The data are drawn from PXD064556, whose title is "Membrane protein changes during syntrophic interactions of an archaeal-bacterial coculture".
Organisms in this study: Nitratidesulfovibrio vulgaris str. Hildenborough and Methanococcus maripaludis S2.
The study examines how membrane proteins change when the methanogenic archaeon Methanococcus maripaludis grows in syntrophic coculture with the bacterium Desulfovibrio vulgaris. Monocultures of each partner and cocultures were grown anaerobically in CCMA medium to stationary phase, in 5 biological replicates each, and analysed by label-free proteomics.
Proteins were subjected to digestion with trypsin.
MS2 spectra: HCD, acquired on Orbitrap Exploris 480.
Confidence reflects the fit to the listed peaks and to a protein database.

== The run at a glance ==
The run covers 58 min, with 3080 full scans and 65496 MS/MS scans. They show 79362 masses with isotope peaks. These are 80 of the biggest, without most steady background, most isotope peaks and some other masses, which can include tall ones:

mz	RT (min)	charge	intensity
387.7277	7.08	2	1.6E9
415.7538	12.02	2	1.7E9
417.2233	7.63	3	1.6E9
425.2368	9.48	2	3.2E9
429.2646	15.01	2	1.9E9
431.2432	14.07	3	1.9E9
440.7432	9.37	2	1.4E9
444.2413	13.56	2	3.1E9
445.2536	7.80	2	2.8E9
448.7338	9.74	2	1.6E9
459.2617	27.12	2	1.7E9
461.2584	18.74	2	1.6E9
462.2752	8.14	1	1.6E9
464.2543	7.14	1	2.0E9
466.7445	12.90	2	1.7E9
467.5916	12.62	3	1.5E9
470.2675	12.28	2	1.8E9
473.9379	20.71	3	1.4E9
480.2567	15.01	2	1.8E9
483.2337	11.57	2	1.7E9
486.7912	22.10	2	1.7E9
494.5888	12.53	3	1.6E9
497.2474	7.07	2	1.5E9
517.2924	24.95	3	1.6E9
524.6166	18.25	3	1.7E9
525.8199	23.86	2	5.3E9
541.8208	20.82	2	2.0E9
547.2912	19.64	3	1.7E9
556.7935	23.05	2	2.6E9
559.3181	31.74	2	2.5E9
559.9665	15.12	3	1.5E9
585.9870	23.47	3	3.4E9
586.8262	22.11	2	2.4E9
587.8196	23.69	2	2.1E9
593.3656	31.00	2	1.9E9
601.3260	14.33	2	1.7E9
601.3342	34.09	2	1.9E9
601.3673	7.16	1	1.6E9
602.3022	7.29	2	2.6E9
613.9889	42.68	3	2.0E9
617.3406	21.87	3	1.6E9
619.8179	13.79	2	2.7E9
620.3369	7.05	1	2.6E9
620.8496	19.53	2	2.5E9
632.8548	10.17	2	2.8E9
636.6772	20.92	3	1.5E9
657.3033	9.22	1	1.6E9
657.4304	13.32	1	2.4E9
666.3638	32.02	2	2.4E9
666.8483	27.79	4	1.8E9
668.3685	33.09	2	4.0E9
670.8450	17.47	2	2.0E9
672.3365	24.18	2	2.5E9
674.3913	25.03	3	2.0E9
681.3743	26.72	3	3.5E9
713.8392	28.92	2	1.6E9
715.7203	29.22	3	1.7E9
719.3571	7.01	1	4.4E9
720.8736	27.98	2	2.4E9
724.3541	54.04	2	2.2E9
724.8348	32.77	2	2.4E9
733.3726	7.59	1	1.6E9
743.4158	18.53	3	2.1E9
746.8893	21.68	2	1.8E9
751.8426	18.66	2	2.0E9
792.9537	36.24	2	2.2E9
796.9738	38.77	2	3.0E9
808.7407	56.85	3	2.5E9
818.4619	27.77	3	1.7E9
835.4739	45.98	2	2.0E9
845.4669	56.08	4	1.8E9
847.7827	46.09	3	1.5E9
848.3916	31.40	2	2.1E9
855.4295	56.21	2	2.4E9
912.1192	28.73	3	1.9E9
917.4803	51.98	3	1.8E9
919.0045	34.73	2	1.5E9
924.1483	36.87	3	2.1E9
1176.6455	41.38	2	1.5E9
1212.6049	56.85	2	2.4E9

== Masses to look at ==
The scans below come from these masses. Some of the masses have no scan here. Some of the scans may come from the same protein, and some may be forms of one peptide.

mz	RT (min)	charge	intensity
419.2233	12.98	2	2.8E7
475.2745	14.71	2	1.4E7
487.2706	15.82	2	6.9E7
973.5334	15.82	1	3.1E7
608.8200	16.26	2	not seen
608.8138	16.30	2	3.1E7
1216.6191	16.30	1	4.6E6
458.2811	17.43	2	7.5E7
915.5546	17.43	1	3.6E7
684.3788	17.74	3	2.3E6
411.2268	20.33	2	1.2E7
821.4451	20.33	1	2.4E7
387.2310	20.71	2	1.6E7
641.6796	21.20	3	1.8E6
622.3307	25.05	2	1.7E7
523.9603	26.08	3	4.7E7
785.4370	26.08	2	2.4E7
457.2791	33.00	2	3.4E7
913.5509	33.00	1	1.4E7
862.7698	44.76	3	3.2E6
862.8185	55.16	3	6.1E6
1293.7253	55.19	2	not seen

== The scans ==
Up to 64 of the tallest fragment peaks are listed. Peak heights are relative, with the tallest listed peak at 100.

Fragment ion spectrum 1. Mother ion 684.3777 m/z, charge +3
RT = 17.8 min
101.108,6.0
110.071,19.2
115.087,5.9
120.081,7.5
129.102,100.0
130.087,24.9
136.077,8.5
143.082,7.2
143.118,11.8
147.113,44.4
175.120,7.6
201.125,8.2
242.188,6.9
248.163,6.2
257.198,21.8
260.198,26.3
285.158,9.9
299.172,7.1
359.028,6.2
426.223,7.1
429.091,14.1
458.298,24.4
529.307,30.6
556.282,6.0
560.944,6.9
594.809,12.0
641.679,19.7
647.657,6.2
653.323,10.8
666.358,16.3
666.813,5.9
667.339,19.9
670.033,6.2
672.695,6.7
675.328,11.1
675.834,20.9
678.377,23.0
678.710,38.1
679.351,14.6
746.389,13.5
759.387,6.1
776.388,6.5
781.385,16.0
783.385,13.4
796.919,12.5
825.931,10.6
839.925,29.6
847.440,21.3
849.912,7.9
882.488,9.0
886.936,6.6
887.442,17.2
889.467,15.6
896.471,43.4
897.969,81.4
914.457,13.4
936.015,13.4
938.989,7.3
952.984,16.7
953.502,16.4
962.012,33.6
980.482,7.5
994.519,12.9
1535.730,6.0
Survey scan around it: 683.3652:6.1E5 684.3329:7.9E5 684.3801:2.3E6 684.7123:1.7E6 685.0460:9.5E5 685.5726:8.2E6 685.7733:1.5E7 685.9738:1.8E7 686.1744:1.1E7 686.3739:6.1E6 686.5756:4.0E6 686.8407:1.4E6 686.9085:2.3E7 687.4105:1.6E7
Possible identities:
- KKTTTAFTDGDRGGELILK, 99%
Source protein: DNA primase DnaG (dnaG, Q6LXR3)
Marked peaks: 147.113 -> y1, 260.198 -> y2, 529.307 -> y10^2, 746.389 -> y14^2, 796.919 -> y15^2, 847.440 -> y16^2, 897.969 -> y17^2, 962.012 -> y18^2, 641.679 -> y18^3, 257.198 -> b2, 129.102 -> b2^2, 994.519 -> b9, 783.385 -> b15^2, 839.925 -> b16^2, 896.471 -> b17^2, 130.087 -> y1-NH3, 242.188 -> y2-H2O, 953.502 -> y18-NH3^2, 653.323 -> b12-NH3^2, 101.108 -> a1, 678.377 -> parent-H2O^3, 678.710 -> parent-NH3^3, 120.081 -> immonium F

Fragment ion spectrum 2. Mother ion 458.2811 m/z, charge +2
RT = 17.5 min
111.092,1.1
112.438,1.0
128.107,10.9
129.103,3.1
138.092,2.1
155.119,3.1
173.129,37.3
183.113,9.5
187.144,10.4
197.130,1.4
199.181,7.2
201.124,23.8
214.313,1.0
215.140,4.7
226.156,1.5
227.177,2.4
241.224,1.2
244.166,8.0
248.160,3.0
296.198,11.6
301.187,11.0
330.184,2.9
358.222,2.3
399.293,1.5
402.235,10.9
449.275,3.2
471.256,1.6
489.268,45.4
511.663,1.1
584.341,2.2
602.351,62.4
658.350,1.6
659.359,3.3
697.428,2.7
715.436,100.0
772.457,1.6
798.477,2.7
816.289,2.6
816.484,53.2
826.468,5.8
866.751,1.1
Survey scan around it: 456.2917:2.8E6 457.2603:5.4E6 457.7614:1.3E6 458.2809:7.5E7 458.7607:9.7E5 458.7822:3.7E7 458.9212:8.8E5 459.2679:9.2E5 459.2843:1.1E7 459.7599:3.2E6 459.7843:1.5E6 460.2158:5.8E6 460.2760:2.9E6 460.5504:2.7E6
Possible identities:
- VTLISTGPK, 99%
Source protein: Adenylosuccinate synthetase (purA, Q6LXC0)
Marked peaks: 244.166 -> y2, 301.187 -> y3, 402.235 -> y4, 489.268 -> y5, 602.351 -> y6, 715.436 -> y7, 358.222 -> y7^2, 816.484 -> y8, 201.124 -> b2, 129.103 -> y1-H2O, 226.156 -> y2-H2O, 471.256 -> y5-H2O, 584.341 -> y6-H2O, 697.428 -> y7-H2O, 798.477 -> y8-H2O, 183.113 -> b2-H2O, 296.198 -> b3-H2O, 173.129 -> a2, 449.275 -> parent-H2O^2, 187.144 -> internal TL-CO, 197.130 -> internal TL-H2O, 199.181 -> internal LI-CO, 215.140 -> internal TL, 227.177 -> internal LI

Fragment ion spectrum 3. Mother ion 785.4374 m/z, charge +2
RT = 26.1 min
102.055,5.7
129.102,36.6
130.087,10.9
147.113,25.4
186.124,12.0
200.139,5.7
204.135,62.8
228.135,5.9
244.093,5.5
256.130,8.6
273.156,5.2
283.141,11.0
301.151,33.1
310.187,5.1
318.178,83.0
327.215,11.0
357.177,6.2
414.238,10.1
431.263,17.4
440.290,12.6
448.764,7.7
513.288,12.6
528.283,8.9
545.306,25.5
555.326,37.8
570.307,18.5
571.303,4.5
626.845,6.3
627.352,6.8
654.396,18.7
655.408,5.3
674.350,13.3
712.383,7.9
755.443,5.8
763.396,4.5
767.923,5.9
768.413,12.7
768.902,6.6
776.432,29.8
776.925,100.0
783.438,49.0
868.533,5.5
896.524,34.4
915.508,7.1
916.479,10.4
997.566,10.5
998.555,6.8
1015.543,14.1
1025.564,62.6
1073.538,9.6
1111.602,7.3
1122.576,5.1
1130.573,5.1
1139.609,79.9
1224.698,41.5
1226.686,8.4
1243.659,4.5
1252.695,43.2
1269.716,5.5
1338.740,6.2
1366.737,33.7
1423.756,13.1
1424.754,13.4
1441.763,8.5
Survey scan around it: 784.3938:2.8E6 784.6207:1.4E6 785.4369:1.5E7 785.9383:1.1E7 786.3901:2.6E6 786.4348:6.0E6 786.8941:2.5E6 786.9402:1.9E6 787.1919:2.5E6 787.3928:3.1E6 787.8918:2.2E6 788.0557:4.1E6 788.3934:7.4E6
Possible identities:
- IGRIDVELENINGK, 99%
Source protein: DNA primase DnaG (dnaG, Q6LXR3)
Marked peaks: 147.113 -> y1, 204.135 -> y2, 318.178 -> y3, 431.263 -> y4, 545.306 -> y5, 674.350 -> y6, 916.479 -> y8, 1015.543 -> y9, 1130.573 -> y10, 1243.659 -> y11, 327.215 -> b3, 555.326 -> b5, 654.396 -> b6, 783.438 -> b7, 896.524 -> b8, 448.764 -> b8^2, 1025.564 -> b9, 513.288 -> b9^2, 1139.609 -> b10, 570.307 -> b10^2, 1252.695 -> b11, 626.845 -> b11^2, 1366.737 -> b12, 1423.756 -> b13, 712.383 -> b13^2, 129.102 -> y1-H2O, 130.087 -> y1-NH3, 186.124 -> y2-H2O, 301.151 -> y3-NH3, 414.238 -> y4-NH3, 528.283 -> y5-NH3, 310.187 -> b3-NH3, 1122.576 -> b10-NH3, 755.443 -> a7, 868.533 -> a8, 997.566 -> a9, 1224.698 -> a11, 1338.740 -> a12, 776.432 -> parent-H2O^2, 776.925 -> parent-NH3^2, 200.139 -> internal NI-CO, 228.135 -> internal NI, 244.093 -> internal EN, 357.177 -> internal LEN, 102.055 -> immonium E, 627.352 -> b11^2 iso1, 1424.754 -> b13 iso1

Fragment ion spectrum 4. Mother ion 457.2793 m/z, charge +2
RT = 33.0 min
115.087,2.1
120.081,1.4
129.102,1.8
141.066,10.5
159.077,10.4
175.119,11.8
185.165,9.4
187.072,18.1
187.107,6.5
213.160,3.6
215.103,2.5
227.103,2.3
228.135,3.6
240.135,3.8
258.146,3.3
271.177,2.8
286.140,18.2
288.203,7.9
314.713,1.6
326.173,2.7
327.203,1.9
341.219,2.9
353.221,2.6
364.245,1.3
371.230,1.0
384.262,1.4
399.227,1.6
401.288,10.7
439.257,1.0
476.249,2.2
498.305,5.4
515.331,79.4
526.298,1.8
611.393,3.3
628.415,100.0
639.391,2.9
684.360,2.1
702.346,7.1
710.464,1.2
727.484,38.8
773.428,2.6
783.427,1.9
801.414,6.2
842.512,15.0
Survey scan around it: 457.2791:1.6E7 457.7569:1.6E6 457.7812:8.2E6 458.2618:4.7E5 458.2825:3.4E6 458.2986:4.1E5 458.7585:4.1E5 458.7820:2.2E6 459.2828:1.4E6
Possible identities:
- ADVLNLLR, 99%
Source protein: DNA primase DnaG (dnaG, Q6LXR3)
Marked peaks: 175.119 -> y1, 288.203 -> y2, 401.288 -> y3, 515.331 -> y4, 628.415 -> y5, 314.713 -> y5^2, 727.484 -> y6, 364.245 -> y6^2, 842.512 -> y7, 187.072 -> b2, 286.140 -> b3, 399.227 -> b4, 271.177 -> y2-NH3, 384.262 -> y3-NH3, 498.305 -> y4-NH3, 611.393 -> y5-NH3, 710.464 -> y6-NH3, 159.077 -> a2, 258.146 -> a3, 371.230 -> a4, 185.165 -> internal VL-CO, 187.107 -> internal DV-CO, 213.160 -> internal VL, 215.103 -> internal DV, 228.135 -> internal LN, 327.203 -> internal VLN, 341.219 -> internal LNL

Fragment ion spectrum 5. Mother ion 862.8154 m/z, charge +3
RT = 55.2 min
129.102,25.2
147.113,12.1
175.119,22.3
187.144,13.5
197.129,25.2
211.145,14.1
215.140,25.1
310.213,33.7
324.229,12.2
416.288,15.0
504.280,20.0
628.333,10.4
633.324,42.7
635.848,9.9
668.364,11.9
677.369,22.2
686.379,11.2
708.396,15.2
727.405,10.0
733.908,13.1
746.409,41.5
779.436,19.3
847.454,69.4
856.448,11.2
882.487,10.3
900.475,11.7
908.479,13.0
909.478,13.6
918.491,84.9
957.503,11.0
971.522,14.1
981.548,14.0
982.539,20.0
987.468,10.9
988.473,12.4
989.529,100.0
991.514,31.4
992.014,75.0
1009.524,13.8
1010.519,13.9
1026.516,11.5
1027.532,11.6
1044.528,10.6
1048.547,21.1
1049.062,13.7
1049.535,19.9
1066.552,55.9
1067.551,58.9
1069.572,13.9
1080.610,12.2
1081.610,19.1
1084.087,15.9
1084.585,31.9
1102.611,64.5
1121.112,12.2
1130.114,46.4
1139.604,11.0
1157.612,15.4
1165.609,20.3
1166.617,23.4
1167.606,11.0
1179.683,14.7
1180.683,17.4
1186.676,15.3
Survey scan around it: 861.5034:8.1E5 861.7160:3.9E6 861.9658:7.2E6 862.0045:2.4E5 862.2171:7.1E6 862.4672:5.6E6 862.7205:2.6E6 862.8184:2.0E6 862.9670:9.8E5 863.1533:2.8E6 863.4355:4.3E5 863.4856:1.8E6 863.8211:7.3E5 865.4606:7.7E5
Possible identities:
- ITLPSSLDKVETSILAATLETIDR, 90%
Source protein: DNA primase DnaG (dnaG, Q6LXR3)
Marked peaks: 175.119 -> y1, 504.280 -> y4, 633.324 -> y5, 746.409 -> y6, 847.454 -> y7, 918.491 -> y8, 989.529 -> y9, 1102.611 -> y10, 1130.114 -> y21^2, 215.140 -> b2, 686.379 -> b13^2, 900.475 -> y8-H2O, 971.522 -> y9-H2O, 1121.112 -> y21-H2O^2, 197.129 -> b2-H2O, 310.213 -> b3-H2O, 677.369 -> b13-H2O^2, 733.908 -> b14-H2O^2, 1084.087 -> b21-NH3^2, 187.144 -> a2, 628.333 -> internal PSSLDK, 1084.585 -> b21-NH3^2 iso1
Another precursor seems to contribute: IPLLGQEMVVVKLDTDDDLAIVGTEAYEGVIK (4+), giving 147.113 -> y1, 211.145 -> b2, 324.229 -> b3, 416.288 -> y4, 708.396 -> y6, 779.436 -> y7, 908.479 -> y8, 981.548 -> b9, 1009.524 -> y9, 1066.552 -> y10, 1080.610 -> b10, 1165.609 -> y11, 1179.683 -> b11

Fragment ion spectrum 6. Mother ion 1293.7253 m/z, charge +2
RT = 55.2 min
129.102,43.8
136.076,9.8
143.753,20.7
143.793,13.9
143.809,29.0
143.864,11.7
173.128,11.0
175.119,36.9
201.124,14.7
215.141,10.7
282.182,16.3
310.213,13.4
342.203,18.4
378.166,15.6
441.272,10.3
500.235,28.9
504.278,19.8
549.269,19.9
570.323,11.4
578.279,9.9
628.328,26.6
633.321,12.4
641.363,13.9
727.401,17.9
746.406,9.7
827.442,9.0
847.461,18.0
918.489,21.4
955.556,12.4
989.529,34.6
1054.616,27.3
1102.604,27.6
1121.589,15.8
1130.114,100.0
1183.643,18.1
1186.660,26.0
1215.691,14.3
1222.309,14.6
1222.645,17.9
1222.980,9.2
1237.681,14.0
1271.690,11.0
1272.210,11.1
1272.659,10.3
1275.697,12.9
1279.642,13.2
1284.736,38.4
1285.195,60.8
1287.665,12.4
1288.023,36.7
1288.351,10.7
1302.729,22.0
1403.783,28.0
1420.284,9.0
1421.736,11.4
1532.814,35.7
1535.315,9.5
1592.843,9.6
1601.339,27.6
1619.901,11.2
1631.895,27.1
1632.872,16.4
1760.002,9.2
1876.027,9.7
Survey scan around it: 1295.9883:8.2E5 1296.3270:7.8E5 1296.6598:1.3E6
Same neutral mass as scan 5, in a different charge state and at about the same time. The peaks in common include scan 5's y4, y5, y6, y7, y8, y9, y10 and y21^2.
Possible identities:
- ITLPSSLDKVETSILAATLETIDR, 99%
Source protein: DNA primase DnaG (dnaG, Q6LXR3)
Marked peaks: 175.119 -> y1, 504.278 -> y4, 633.321 -> y5, 746.406 -> y6, 847.461 -> y7, 918.489 -> y8, 989.529 -> y9, 1102.604 -> y10, 1215.691 -> y11, 1302.729 -> y12, 1403.783 -> y13, 1532.814 -> y14, 1631.895 -> y15, 1760.002 -> y16, 1130.114 -> y21^2, 1186.660 -> y22^2, 215.141 -> b2, 827.442 -> b8, 955.556 -> b9, 1054.616 -> b10, 1183.643 -> b11, 1284.736 -> y12-H2O, 1121.589 -> y21-NH3^2, 310.213 -> b3-H2O, 1285.195 -> parent-NH3^2, 173.128 -> internal SL-CO, 201.124 -> internal SL, 500.235 -> internal PSSLD, 628.328 -> internal PSSLDK

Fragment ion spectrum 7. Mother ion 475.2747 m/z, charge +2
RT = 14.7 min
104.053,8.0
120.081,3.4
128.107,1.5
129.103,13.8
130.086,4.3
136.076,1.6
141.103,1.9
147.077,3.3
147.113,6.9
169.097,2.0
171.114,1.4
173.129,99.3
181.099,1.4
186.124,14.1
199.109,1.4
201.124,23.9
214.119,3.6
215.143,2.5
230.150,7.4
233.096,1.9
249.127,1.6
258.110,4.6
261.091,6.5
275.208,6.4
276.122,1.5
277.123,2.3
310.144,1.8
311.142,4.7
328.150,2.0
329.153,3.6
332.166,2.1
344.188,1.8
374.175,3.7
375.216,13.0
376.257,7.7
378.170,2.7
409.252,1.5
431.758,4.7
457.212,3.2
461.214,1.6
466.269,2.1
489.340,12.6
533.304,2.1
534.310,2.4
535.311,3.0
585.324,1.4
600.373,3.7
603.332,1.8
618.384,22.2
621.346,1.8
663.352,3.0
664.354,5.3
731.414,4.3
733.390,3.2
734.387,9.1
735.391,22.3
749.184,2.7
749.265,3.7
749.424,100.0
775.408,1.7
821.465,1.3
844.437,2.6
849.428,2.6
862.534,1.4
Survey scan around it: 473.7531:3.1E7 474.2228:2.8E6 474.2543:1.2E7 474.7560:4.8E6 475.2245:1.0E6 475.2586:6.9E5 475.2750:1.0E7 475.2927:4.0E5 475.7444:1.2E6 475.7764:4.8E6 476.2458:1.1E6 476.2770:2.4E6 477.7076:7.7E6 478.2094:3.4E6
Possible identities:
- SIMELTKK, 99%
Source protein: DNA primase DnaG (dnaG, Q6LXR3)
Marked peaks: 147.113 -> y1, 275.208 -> y2, 376.257 -> y3, 489.340 -> y4, 618.384 -> y5, 749.424 -> y6, 375.216 -> y6^2, 431.758 -> y7^2, 201.124 -> b2, 332.166 -> b3, 129.103 -> y1-H2O, 130.086 -> y1-NH3, 600.373 -> y5-H2O, 731.414 -> y6-H2O, 173.129 -> a2, 466.269 -> parent-H2O^2, 230.150 -> internal TK, 233.096 -> internal ME-CO, 261.091 -> internal ME, 374.175 -> internal IME, 104.053 -> immonium M

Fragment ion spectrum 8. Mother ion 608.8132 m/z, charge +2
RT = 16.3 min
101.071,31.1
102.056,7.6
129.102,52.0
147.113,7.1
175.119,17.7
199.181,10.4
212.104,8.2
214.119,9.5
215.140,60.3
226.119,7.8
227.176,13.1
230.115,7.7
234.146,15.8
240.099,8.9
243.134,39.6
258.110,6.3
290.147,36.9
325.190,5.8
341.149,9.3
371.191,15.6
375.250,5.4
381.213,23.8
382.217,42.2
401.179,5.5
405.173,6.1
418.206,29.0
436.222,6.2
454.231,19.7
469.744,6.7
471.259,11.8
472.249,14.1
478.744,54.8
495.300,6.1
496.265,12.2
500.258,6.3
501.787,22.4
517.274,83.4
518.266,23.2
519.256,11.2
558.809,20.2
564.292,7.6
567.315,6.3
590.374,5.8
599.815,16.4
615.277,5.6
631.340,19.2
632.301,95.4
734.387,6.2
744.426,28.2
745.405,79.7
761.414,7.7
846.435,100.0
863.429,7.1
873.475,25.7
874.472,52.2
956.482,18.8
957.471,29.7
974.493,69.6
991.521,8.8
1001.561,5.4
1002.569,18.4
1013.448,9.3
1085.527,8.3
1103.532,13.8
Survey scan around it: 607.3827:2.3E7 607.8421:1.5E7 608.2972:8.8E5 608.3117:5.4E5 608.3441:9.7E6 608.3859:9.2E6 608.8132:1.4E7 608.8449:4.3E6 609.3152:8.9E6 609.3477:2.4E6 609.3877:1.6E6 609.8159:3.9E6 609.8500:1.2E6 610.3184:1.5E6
Possible identities:
- LEQTIDVRNE, 99%
Source protein: Adenylosuccinate synthetase (purA, Q6LXC0)
Marked peaks: 418.206 -> y3, 517.274 -> y4, 632.301 -> y5, 846.435 -> y7, 974.493 -> y8, 1103.532 -> y9, 243.134 -> b2, 371.191 -> b3, 401.179 -> y3-NH3, 615.277 -> y5-NH3, 956.482 -> y8-H2O, 957.471 -> y8-NH3, 478.744 -> y8-H2O^2, 1085.527 -> y9-H2O, 454.231 -> b4-H2O, 567.315 -> b5-H2O, 215.140 -> a2, 599.815 -> parent-H2O^2, 212.104 -> internal QT-H2O, 230.115 -> internal QT, 240.099 -> internal EQ-H2O, 258.110 -> internal EQ, 101.071 -> immonium Q, 102.056 -> immonium E

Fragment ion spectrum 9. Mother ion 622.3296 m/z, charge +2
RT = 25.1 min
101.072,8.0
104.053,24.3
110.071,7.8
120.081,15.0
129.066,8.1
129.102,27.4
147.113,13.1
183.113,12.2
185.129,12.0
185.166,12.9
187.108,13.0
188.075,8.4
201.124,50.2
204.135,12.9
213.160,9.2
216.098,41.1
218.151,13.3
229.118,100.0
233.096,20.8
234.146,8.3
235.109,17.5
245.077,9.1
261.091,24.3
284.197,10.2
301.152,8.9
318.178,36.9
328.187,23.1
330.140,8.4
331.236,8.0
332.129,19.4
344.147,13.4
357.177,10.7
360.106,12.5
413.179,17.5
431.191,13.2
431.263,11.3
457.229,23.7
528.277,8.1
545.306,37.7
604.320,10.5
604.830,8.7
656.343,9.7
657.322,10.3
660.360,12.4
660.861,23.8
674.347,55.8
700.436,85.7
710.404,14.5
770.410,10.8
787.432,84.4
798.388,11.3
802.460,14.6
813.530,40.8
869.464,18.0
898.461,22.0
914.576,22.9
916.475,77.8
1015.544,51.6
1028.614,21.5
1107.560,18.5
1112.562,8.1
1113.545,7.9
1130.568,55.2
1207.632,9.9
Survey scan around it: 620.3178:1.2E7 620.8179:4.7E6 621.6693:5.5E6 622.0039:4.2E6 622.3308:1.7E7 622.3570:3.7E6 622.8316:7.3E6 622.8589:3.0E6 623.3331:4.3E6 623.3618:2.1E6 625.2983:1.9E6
Compared with scan 3, this peptide measures about 326.22 Da lighter. Shared peaks include that scan's y2, y3, y4, y5, y6, y8, y9 and y10. Moved by the same mass: scan 3's b6 to 328.187 (b3 here), b7 to 457.229 (b4 here).
Possible identities:
- IDVELENINGK, 99%
Source protein: DNA primase DnaG (dnaG, Q6LXR3)
Marked peaks: 147.113 -> y1, 204.135 -> y2, 318.178 -> y3, 431.263 -> y4, 545.306 -> y5, 674.347 -> y6, 787.432 -> y7, 916.475 -> y8, 1015.544 -> y9, 1130.568 -> y10, 229.118 -> b2, 328.187 -> b3, 457.229 -> b4, 129.102 -> y1-H2O, 187.108 -> y2-NH3, 301.152 -> y3-NH3, 528.277 -> y5-NH3, 656.343 -> y6-H2O, 657.322 -> y6-NH3, 770.410 -> y7-NH3, 898.461 -> y8-H2O, 1112.562 -> y10-H2O, 1113.545 -> y10-NH3, 201.124 -> a2, 344.147 -> internal DVE, 357.177 -> internal LEN
Another precursor seems to contribute: TNNTIGQALLAK (2+), giving 216.098 -> b2, 218.151 -> y2, 330.140 -> b3, 331.236 -> y3, 431.191 -> b4, 700.436 -> y7, 1028.614 -> y10

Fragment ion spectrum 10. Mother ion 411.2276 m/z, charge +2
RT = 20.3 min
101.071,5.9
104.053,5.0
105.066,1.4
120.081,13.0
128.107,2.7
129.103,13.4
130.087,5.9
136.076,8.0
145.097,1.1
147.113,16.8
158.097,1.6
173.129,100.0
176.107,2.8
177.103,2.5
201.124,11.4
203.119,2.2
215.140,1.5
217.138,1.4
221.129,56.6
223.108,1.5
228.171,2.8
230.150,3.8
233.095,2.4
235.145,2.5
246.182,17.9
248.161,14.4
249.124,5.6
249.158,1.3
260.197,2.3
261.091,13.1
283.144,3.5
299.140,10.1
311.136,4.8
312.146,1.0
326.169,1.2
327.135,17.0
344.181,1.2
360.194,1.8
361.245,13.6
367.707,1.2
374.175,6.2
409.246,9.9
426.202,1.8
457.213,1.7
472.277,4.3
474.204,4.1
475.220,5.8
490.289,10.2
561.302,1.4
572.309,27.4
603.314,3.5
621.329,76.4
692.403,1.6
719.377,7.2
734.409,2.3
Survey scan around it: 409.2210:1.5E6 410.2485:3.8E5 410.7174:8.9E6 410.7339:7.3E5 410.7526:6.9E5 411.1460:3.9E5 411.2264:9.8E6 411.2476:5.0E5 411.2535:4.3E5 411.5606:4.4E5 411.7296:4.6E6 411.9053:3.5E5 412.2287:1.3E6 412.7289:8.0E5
Relative to scan 7, the neutral mass is about 128.09 Da lighter. Recurring here: scan 7's b2 and y1. Shifted by that mass, divided by the ion's charge: scan 7's y3 to 248.161 (y2 here), y4 to 361.245 (y3 here), y5 to 490.289 (y4 here), y6 to 621.329 (y5 here), y7^2 to 367.707 (y6^2 here).
Possible identities:
- SIMELTK, 99%
Source protein: DNA primase DnaG (dnaG, Q6LXR3)
Marked peaks: 147.113 -> y1, 248.161 -> y2, 361.245 -> y3, 490.289 -> y4, 621.329 -> y5, 734.409 -> y6, 367.707 -> y6^2, 201.124 -> b2, 129.103 -> y1-H2O, 130.087 -> y1-NH3, 230.150 -> y2-H2O, 472.277 -> y4-H2O, 603.314 -> y5-H2O, 173.129 -> a2, 215.140 -> internal LT, 233.095 -> internal ME-CO, 261.091 -> internal ME, 326.169 -> internal ELT-H2O, 344.181 -> internal ELT, 374.175 -> internal IME, 475.220 -> internal MELT, 104.053 -> immonium M

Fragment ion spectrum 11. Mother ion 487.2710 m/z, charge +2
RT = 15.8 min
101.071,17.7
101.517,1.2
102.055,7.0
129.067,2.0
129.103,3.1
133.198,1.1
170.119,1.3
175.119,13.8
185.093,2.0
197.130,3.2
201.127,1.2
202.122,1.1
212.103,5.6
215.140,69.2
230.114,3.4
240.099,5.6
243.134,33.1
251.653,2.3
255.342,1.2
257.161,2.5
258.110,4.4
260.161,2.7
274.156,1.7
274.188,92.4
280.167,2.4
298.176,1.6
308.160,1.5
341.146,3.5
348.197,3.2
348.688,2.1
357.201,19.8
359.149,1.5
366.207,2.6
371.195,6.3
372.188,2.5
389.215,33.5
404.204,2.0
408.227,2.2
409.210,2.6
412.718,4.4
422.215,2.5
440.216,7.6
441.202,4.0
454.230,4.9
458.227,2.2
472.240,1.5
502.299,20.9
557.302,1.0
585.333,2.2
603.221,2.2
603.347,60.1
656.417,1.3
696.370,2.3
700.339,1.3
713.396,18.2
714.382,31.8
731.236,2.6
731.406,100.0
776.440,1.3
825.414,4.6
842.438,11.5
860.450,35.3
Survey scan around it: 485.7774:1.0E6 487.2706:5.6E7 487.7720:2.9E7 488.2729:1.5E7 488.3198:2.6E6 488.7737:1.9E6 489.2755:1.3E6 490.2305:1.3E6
Against scan 8, this peptide measures about 243.08 Da lighter. Recurring here: that scan's b2 and b3. Moved by the same mass: that scan's y3 to 175.119 (y1 here), y4 to 274.188 (y2 here), y5 to 389.215 (y3 here), y7 to 603.347 (y5 here), y8 to 731.406 (y6 here).
Possible identities:
- LEQTIDVR, 99%
Source protein: Adenylosuccinate synthetase (purA, Q6LXC0)
Marked peaks: 175.119 -> y1, 274.188 -> y2, 389.215 -> y3, 502.299 -> y4, 251.653 -> y4^2, 603.347 -> y5, 731.406 -> y6, 366.207 -> y6^2, 860.450 -> y7, 243.134 -> b2, 371.195 -> b3, 472.240 -> b4, 257.161 -> y2-NH3, 372.188 -> y3-NH3, 713.396 -> y6-H2O, 714.382 -> y6-NH3, 357.201 -> y6-H2O^2, 842.438 -> y7-H2O, 422.215 -> y7-NH3^2, 454.230 -> b4-H2O, 215.140 -> a2, 212.103 -> internal QT-H2O, 230.114 -> internal QT, 240.099 -> internal EQ-H2O, 258.110 -> internal EQ, 458.227 -> internal QTID, 101.071 -> immonium Q, 102.055 -> immonium E

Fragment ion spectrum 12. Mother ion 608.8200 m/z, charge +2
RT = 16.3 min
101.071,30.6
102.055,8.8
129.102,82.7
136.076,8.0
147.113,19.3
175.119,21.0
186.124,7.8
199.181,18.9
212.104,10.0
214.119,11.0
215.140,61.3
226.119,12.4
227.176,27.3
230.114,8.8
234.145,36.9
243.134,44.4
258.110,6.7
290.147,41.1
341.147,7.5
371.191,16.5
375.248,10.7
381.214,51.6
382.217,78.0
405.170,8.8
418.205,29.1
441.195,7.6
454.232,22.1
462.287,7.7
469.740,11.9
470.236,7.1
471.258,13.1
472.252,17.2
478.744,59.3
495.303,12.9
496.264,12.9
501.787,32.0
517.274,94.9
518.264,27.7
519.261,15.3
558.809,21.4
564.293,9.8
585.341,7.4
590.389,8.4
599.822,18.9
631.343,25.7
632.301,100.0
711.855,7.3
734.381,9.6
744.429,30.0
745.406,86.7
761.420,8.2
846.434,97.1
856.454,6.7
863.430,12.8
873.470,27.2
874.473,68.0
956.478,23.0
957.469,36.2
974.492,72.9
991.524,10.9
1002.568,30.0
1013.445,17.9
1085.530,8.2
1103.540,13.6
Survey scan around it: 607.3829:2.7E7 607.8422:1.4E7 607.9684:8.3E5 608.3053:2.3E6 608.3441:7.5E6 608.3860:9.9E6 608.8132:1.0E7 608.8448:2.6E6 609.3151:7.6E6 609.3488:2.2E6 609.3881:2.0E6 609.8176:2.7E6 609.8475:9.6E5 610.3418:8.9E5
The same precursor as scan 8 and at about the same time. Shared peaks include scan 8's b2, b3, y3, y4, y5, y7, y8 and y9.
Possible identities:
- LEQTIDVRNE, 90%
Source protein: Adenylosuccinate synthetase (purA, Q6LXC0)
Marked peaks: 418.205 -> y3, 517.274 -> y4, 632.301 -> y5, 846.434 -> y7, 974.492 -> y8, 1103.540 -> y9, 243.134 -> b2, 371.191 -> b3, 956.478 -> y8-H2O, 957.469 -> y8-NH3, 478.744 -> y8-H2O^2, 1085.530 -> y9-H2O, 454.232 -> b4-H2O, 215.140 -> a2, 101.071 -> immonium Q, 102.055 -> immonium E

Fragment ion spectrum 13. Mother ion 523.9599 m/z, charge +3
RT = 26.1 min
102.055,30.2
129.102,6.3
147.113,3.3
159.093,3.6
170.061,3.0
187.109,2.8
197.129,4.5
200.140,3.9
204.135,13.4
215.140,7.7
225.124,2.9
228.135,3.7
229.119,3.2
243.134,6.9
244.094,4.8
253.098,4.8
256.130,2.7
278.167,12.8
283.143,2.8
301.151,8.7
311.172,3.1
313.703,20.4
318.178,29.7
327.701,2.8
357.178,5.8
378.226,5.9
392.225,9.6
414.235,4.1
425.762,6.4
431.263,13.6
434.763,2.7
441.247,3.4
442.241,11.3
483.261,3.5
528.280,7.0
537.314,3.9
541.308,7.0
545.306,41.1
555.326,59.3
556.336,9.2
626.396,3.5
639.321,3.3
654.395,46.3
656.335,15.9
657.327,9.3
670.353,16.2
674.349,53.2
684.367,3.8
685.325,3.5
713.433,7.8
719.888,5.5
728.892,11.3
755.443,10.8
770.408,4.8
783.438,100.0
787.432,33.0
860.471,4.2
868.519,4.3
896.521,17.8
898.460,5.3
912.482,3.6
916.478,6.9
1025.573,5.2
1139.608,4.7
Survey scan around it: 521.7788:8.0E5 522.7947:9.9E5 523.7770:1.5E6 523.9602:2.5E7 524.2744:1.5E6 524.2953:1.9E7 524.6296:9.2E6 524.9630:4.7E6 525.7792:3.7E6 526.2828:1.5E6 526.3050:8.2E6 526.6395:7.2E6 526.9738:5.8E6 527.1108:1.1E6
The same neutral mass as scan 3, in a different charge state and at about the same time. The peaks in common include scan 3's b10, y1, y2, y3, y4, y5, y6 and y8.
Possible identities:
- IGRIDVELENINGK, 99%
Source protein: DNA primase DnaG (dnaG, Q6LXR3)
Marked peaks: 147.113 -> y1, 204.135 -> y2, 318.178 -> y3, 431.263 -> y4, 545.306 -> y5, 674.349 -> y6, 787.432 -> y7, 916.478 -> y8, 728.892 -> y13^2, 555.326 -> b5, 278.167 -> b5^2, 654.395 -> b6, 327.701 -> b6^2, 783.438 -> b7, 392.225 -> b7^2, 896.521 -> b8, 1025.573 -> b9, 1139.608 -> b10, 129.102 -> y1-H2O, 187.109 -> y2-NH3, 301.151 -> y3-NH3, 414.235 -> y4-NH3, 528.280 -> y5-NH3, 656.335 -> y6-H2O, 657.327 -> y6-NH3, 770.408 -> y7-NH3, 898.460 -> y8-H2O, 719.888 -> y13-H2O^2, 537.314 -> b5-H2O, 626.396 -> a6, 755.443 -> a7, 200.140 -> internal NI-CO, 215.140 -> internal EL-CO, 225.124 -> internal EL-H2O, 228.135 -> internal NI, 229.119 -> internal ID, 243.134 -> internal EL, 244.094 -> internal EN, 357.178 -> internal LEN, 442.241 -> internal GRID, 102.055 -> immonium E

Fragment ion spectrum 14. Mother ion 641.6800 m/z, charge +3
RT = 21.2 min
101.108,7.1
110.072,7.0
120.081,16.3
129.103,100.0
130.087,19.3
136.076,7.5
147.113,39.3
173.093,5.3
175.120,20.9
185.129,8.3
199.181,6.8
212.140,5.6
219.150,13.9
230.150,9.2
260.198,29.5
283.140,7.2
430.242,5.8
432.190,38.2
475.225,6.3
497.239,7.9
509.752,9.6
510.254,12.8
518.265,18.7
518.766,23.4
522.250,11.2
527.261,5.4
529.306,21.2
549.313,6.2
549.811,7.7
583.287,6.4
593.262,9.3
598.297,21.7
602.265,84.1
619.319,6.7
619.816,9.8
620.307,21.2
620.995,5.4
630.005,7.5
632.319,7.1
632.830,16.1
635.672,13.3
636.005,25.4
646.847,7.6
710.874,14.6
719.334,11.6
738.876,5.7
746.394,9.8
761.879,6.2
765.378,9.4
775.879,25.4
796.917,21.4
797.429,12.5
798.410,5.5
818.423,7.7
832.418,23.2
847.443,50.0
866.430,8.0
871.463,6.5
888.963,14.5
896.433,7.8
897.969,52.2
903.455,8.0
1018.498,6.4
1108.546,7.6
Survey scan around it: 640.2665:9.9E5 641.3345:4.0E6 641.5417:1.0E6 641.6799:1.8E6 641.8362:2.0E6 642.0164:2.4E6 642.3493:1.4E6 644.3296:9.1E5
Compared with scan 1, this peptide measures about 128.09 Da lighter. The peaks in common include scan 1's y1, y2, y10^2, y14^2, y15^2, y16^2 and y17^2. Moved by the same mass, divided by the ion's charge: scan 1's b9 to 866.430 (b8 here), b15^2 to 719.334 (b14^2 here), b16^2 to 775.879 (b15^2 here), b17^2 to 832.418 (b16^2 here).
Possible identities:
- KTTTAFTDGDRGGELILK, 99%
Source protein: DNA primase DnaG (dnaG, Q6LXR3)
Marked peaks: 147.113 -> y1, 260.198 -> y2, 529.306 -> y10^2, 710.874 -> y13^2, 746.394 -> y14^2, 796.917 -> y15^2, 847.443 -> y16^2, 897.969 -> y17^2, 230.150 -> b2, 866.430 -> b8, 719.334 -> b14^2, 775.879 -> b15^2, 832.418 -> b16^2, 888.963 -> b17^2, 129.103 -> y1-H2O, 130.087 -> y1-NH3, 212.140 -> b2-H2O, 101.108 -> a1, 635.672 -> parent-H2O^3, 636.005 -> parent-NH3^3, 173.093 -> internal TA, 120.081 -> immonium F

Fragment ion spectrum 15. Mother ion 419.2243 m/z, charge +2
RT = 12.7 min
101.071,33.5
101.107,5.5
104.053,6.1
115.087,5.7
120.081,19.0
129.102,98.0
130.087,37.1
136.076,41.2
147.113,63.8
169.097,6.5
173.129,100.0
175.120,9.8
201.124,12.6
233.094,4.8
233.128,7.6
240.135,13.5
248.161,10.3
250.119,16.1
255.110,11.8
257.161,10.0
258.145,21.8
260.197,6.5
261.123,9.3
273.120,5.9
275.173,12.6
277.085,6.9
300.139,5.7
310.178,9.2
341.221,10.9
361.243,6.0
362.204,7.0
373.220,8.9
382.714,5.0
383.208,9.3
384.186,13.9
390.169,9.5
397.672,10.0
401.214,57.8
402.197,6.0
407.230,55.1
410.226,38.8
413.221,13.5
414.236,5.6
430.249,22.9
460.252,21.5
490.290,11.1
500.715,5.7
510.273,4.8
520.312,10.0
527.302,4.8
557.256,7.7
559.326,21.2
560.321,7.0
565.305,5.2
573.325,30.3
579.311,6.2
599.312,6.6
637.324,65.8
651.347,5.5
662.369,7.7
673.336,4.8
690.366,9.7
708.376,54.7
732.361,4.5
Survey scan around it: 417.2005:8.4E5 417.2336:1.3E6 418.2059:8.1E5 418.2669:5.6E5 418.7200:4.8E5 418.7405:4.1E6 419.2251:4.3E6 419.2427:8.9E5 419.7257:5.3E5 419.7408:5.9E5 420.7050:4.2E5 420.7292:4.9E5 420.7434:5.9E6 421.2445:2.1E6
Against scan 10, this peptide measures about 15.99 Da heavier. Shared peaks include that scan's b2, y1, y2, y3 and y4. Moved by the same mass: that scan's y5 to 637.324.
Possible identities:
- SIM(ox)ELTK, 99%
Source protein: DNA primase DnaG (dnaG, Q6LXR3)
Marked peaks: 147.113 -> y1, 248.161 -> y2, 361.243 -> y3, 490.290 -> y4, 637.324 -> y5, 201.124 -> b2, 129.102 -> y1-H2O, 130.087 -> y1-NH3, 573.325 -> y5-CH4SO, 173.129 -> a2, 390.169 -> internal IM(ox)E, 101.107 -> immonium K, 104.053 -> immonium M

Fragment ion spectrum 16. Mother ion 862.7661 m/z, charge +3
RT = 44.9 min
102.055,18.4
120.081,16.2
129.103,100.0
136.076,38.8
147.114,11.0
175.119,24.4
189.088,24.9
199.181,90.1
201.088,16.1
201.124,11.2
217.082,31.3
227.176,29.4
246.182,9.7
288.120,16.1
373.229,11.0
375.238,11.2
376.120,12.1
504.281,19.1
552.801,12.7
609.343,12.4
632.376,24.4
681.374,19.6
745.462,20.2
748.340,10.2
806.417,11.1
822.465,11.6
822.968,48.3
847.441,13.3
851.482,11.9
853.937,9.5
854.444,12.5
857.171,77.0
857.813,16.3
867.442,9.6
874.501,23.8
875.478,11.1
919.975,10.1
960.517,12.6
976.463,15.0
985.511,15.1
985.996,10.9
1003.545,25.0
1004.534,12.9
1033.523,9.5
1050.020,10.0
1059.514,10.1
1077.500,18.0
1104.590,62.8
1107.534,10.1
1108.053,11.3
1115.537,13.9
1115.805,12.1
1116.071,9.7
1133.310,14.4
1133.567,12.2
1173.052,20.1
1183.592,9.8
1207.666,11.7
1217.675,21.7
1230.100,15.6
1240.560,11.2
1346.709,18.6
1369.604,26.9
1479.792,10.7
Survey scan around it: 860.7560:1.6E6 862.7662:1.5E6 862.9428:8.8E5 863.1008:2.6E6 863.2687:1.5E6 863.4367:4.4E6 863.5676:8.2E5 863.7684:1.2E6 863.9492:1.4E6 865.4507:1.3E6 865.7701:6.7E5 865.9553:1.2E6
Possible identities:
- KLMDEMIDTYEITEEIKESLR, 99%
Source protein: DNA primase DnaG (dnaG, Q6LXR3)
Marked peaks: 175.119 -> y1, 375.238 -> y3, 504.281 -> y4, 632.376 -> y5, 745.462 -> y6, 874.501 -> y7, 1003.545 -> y8, 1104.590 -> y9, 552.801 -> y9^2, 1217.675 -> y10, 609.343 -> y10^2, 1346.709 -> y11, 919.975 -> y15^2, 1050.020 -> y17^2, 1107.534 -> y18^2, 1173.052 -> y19^2, 373.229 -> b3, 748.340 -> b6, 976.463 -> b8, 1077.500 -> b9, 1240.560 -> b10, 1369.604 -> b11, 376.120 -> internal MDE, 102.055 -> immonium E, 136.076 -> immonium Y

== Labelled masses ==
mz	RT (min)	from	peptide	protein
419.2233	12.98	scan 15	SIM(ox)ELTK	dnaG
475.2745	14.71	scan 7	SIMELTKK	dnaG
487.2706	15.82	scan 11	LEQTIDVR	purA
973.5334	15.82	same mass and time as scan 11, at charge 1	LEQTIDVR	purA
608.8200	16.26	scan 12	LEQTIDVRNE	purA
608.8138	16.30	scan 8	LEQTIDVRNE	purA
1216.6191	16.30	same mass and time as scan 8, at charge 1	LEQTIDVRNE	purA
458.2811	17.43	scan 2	VTLISTGPK	purA
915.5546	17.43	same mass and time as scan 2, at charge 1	VTLISTGPK	purA
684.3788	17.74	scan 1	KKTTTAFTDGDRGGELILK	dnaG
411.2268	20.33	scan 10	SIMELTK	dnaG
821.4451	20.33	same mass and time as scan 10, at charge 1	SIMELTK	dnaG
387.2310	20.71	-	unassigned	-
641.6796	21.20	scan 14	KTTTAFTDGDRGGELILK	dnaG
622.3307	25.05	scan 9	IDVELENINGK	dnaG
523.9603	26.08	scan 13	IGRIDVELENINGK	dnaG
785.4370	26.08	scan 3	IGRIDVELENINGK	dnaG
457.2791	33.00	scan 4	ADVLNLLR	dnaG
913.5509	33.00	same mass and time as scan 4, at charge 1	ADVLNLLR	dnaG
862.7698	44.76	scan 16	KLMDEMIDTYEITEEIKESLR	dnaG
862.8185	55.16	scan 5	ITLPSSLDKVETSILAATLETIDR	dnaG
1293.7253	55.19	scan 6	ITLPSSLDKVETSILAATLETIDR	dnaG

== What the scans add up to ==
- Scans 1, 3, 4, 5, 6, 7, 9, 10, 13, 14, 15 and 16: 9 peptides of DNA primase DnaG (dnaG, Q6LXR3). These scans cover residues 52-65, 70-93, 127-147, 178-185 and 202-227 of its 436 residues.
- Scans 2, 8, 11 and 12: 3 peptides of Adenylosuccinate synthetase (purA, Q6LXC0). These scans cover residues 320-338 of its 338 residues.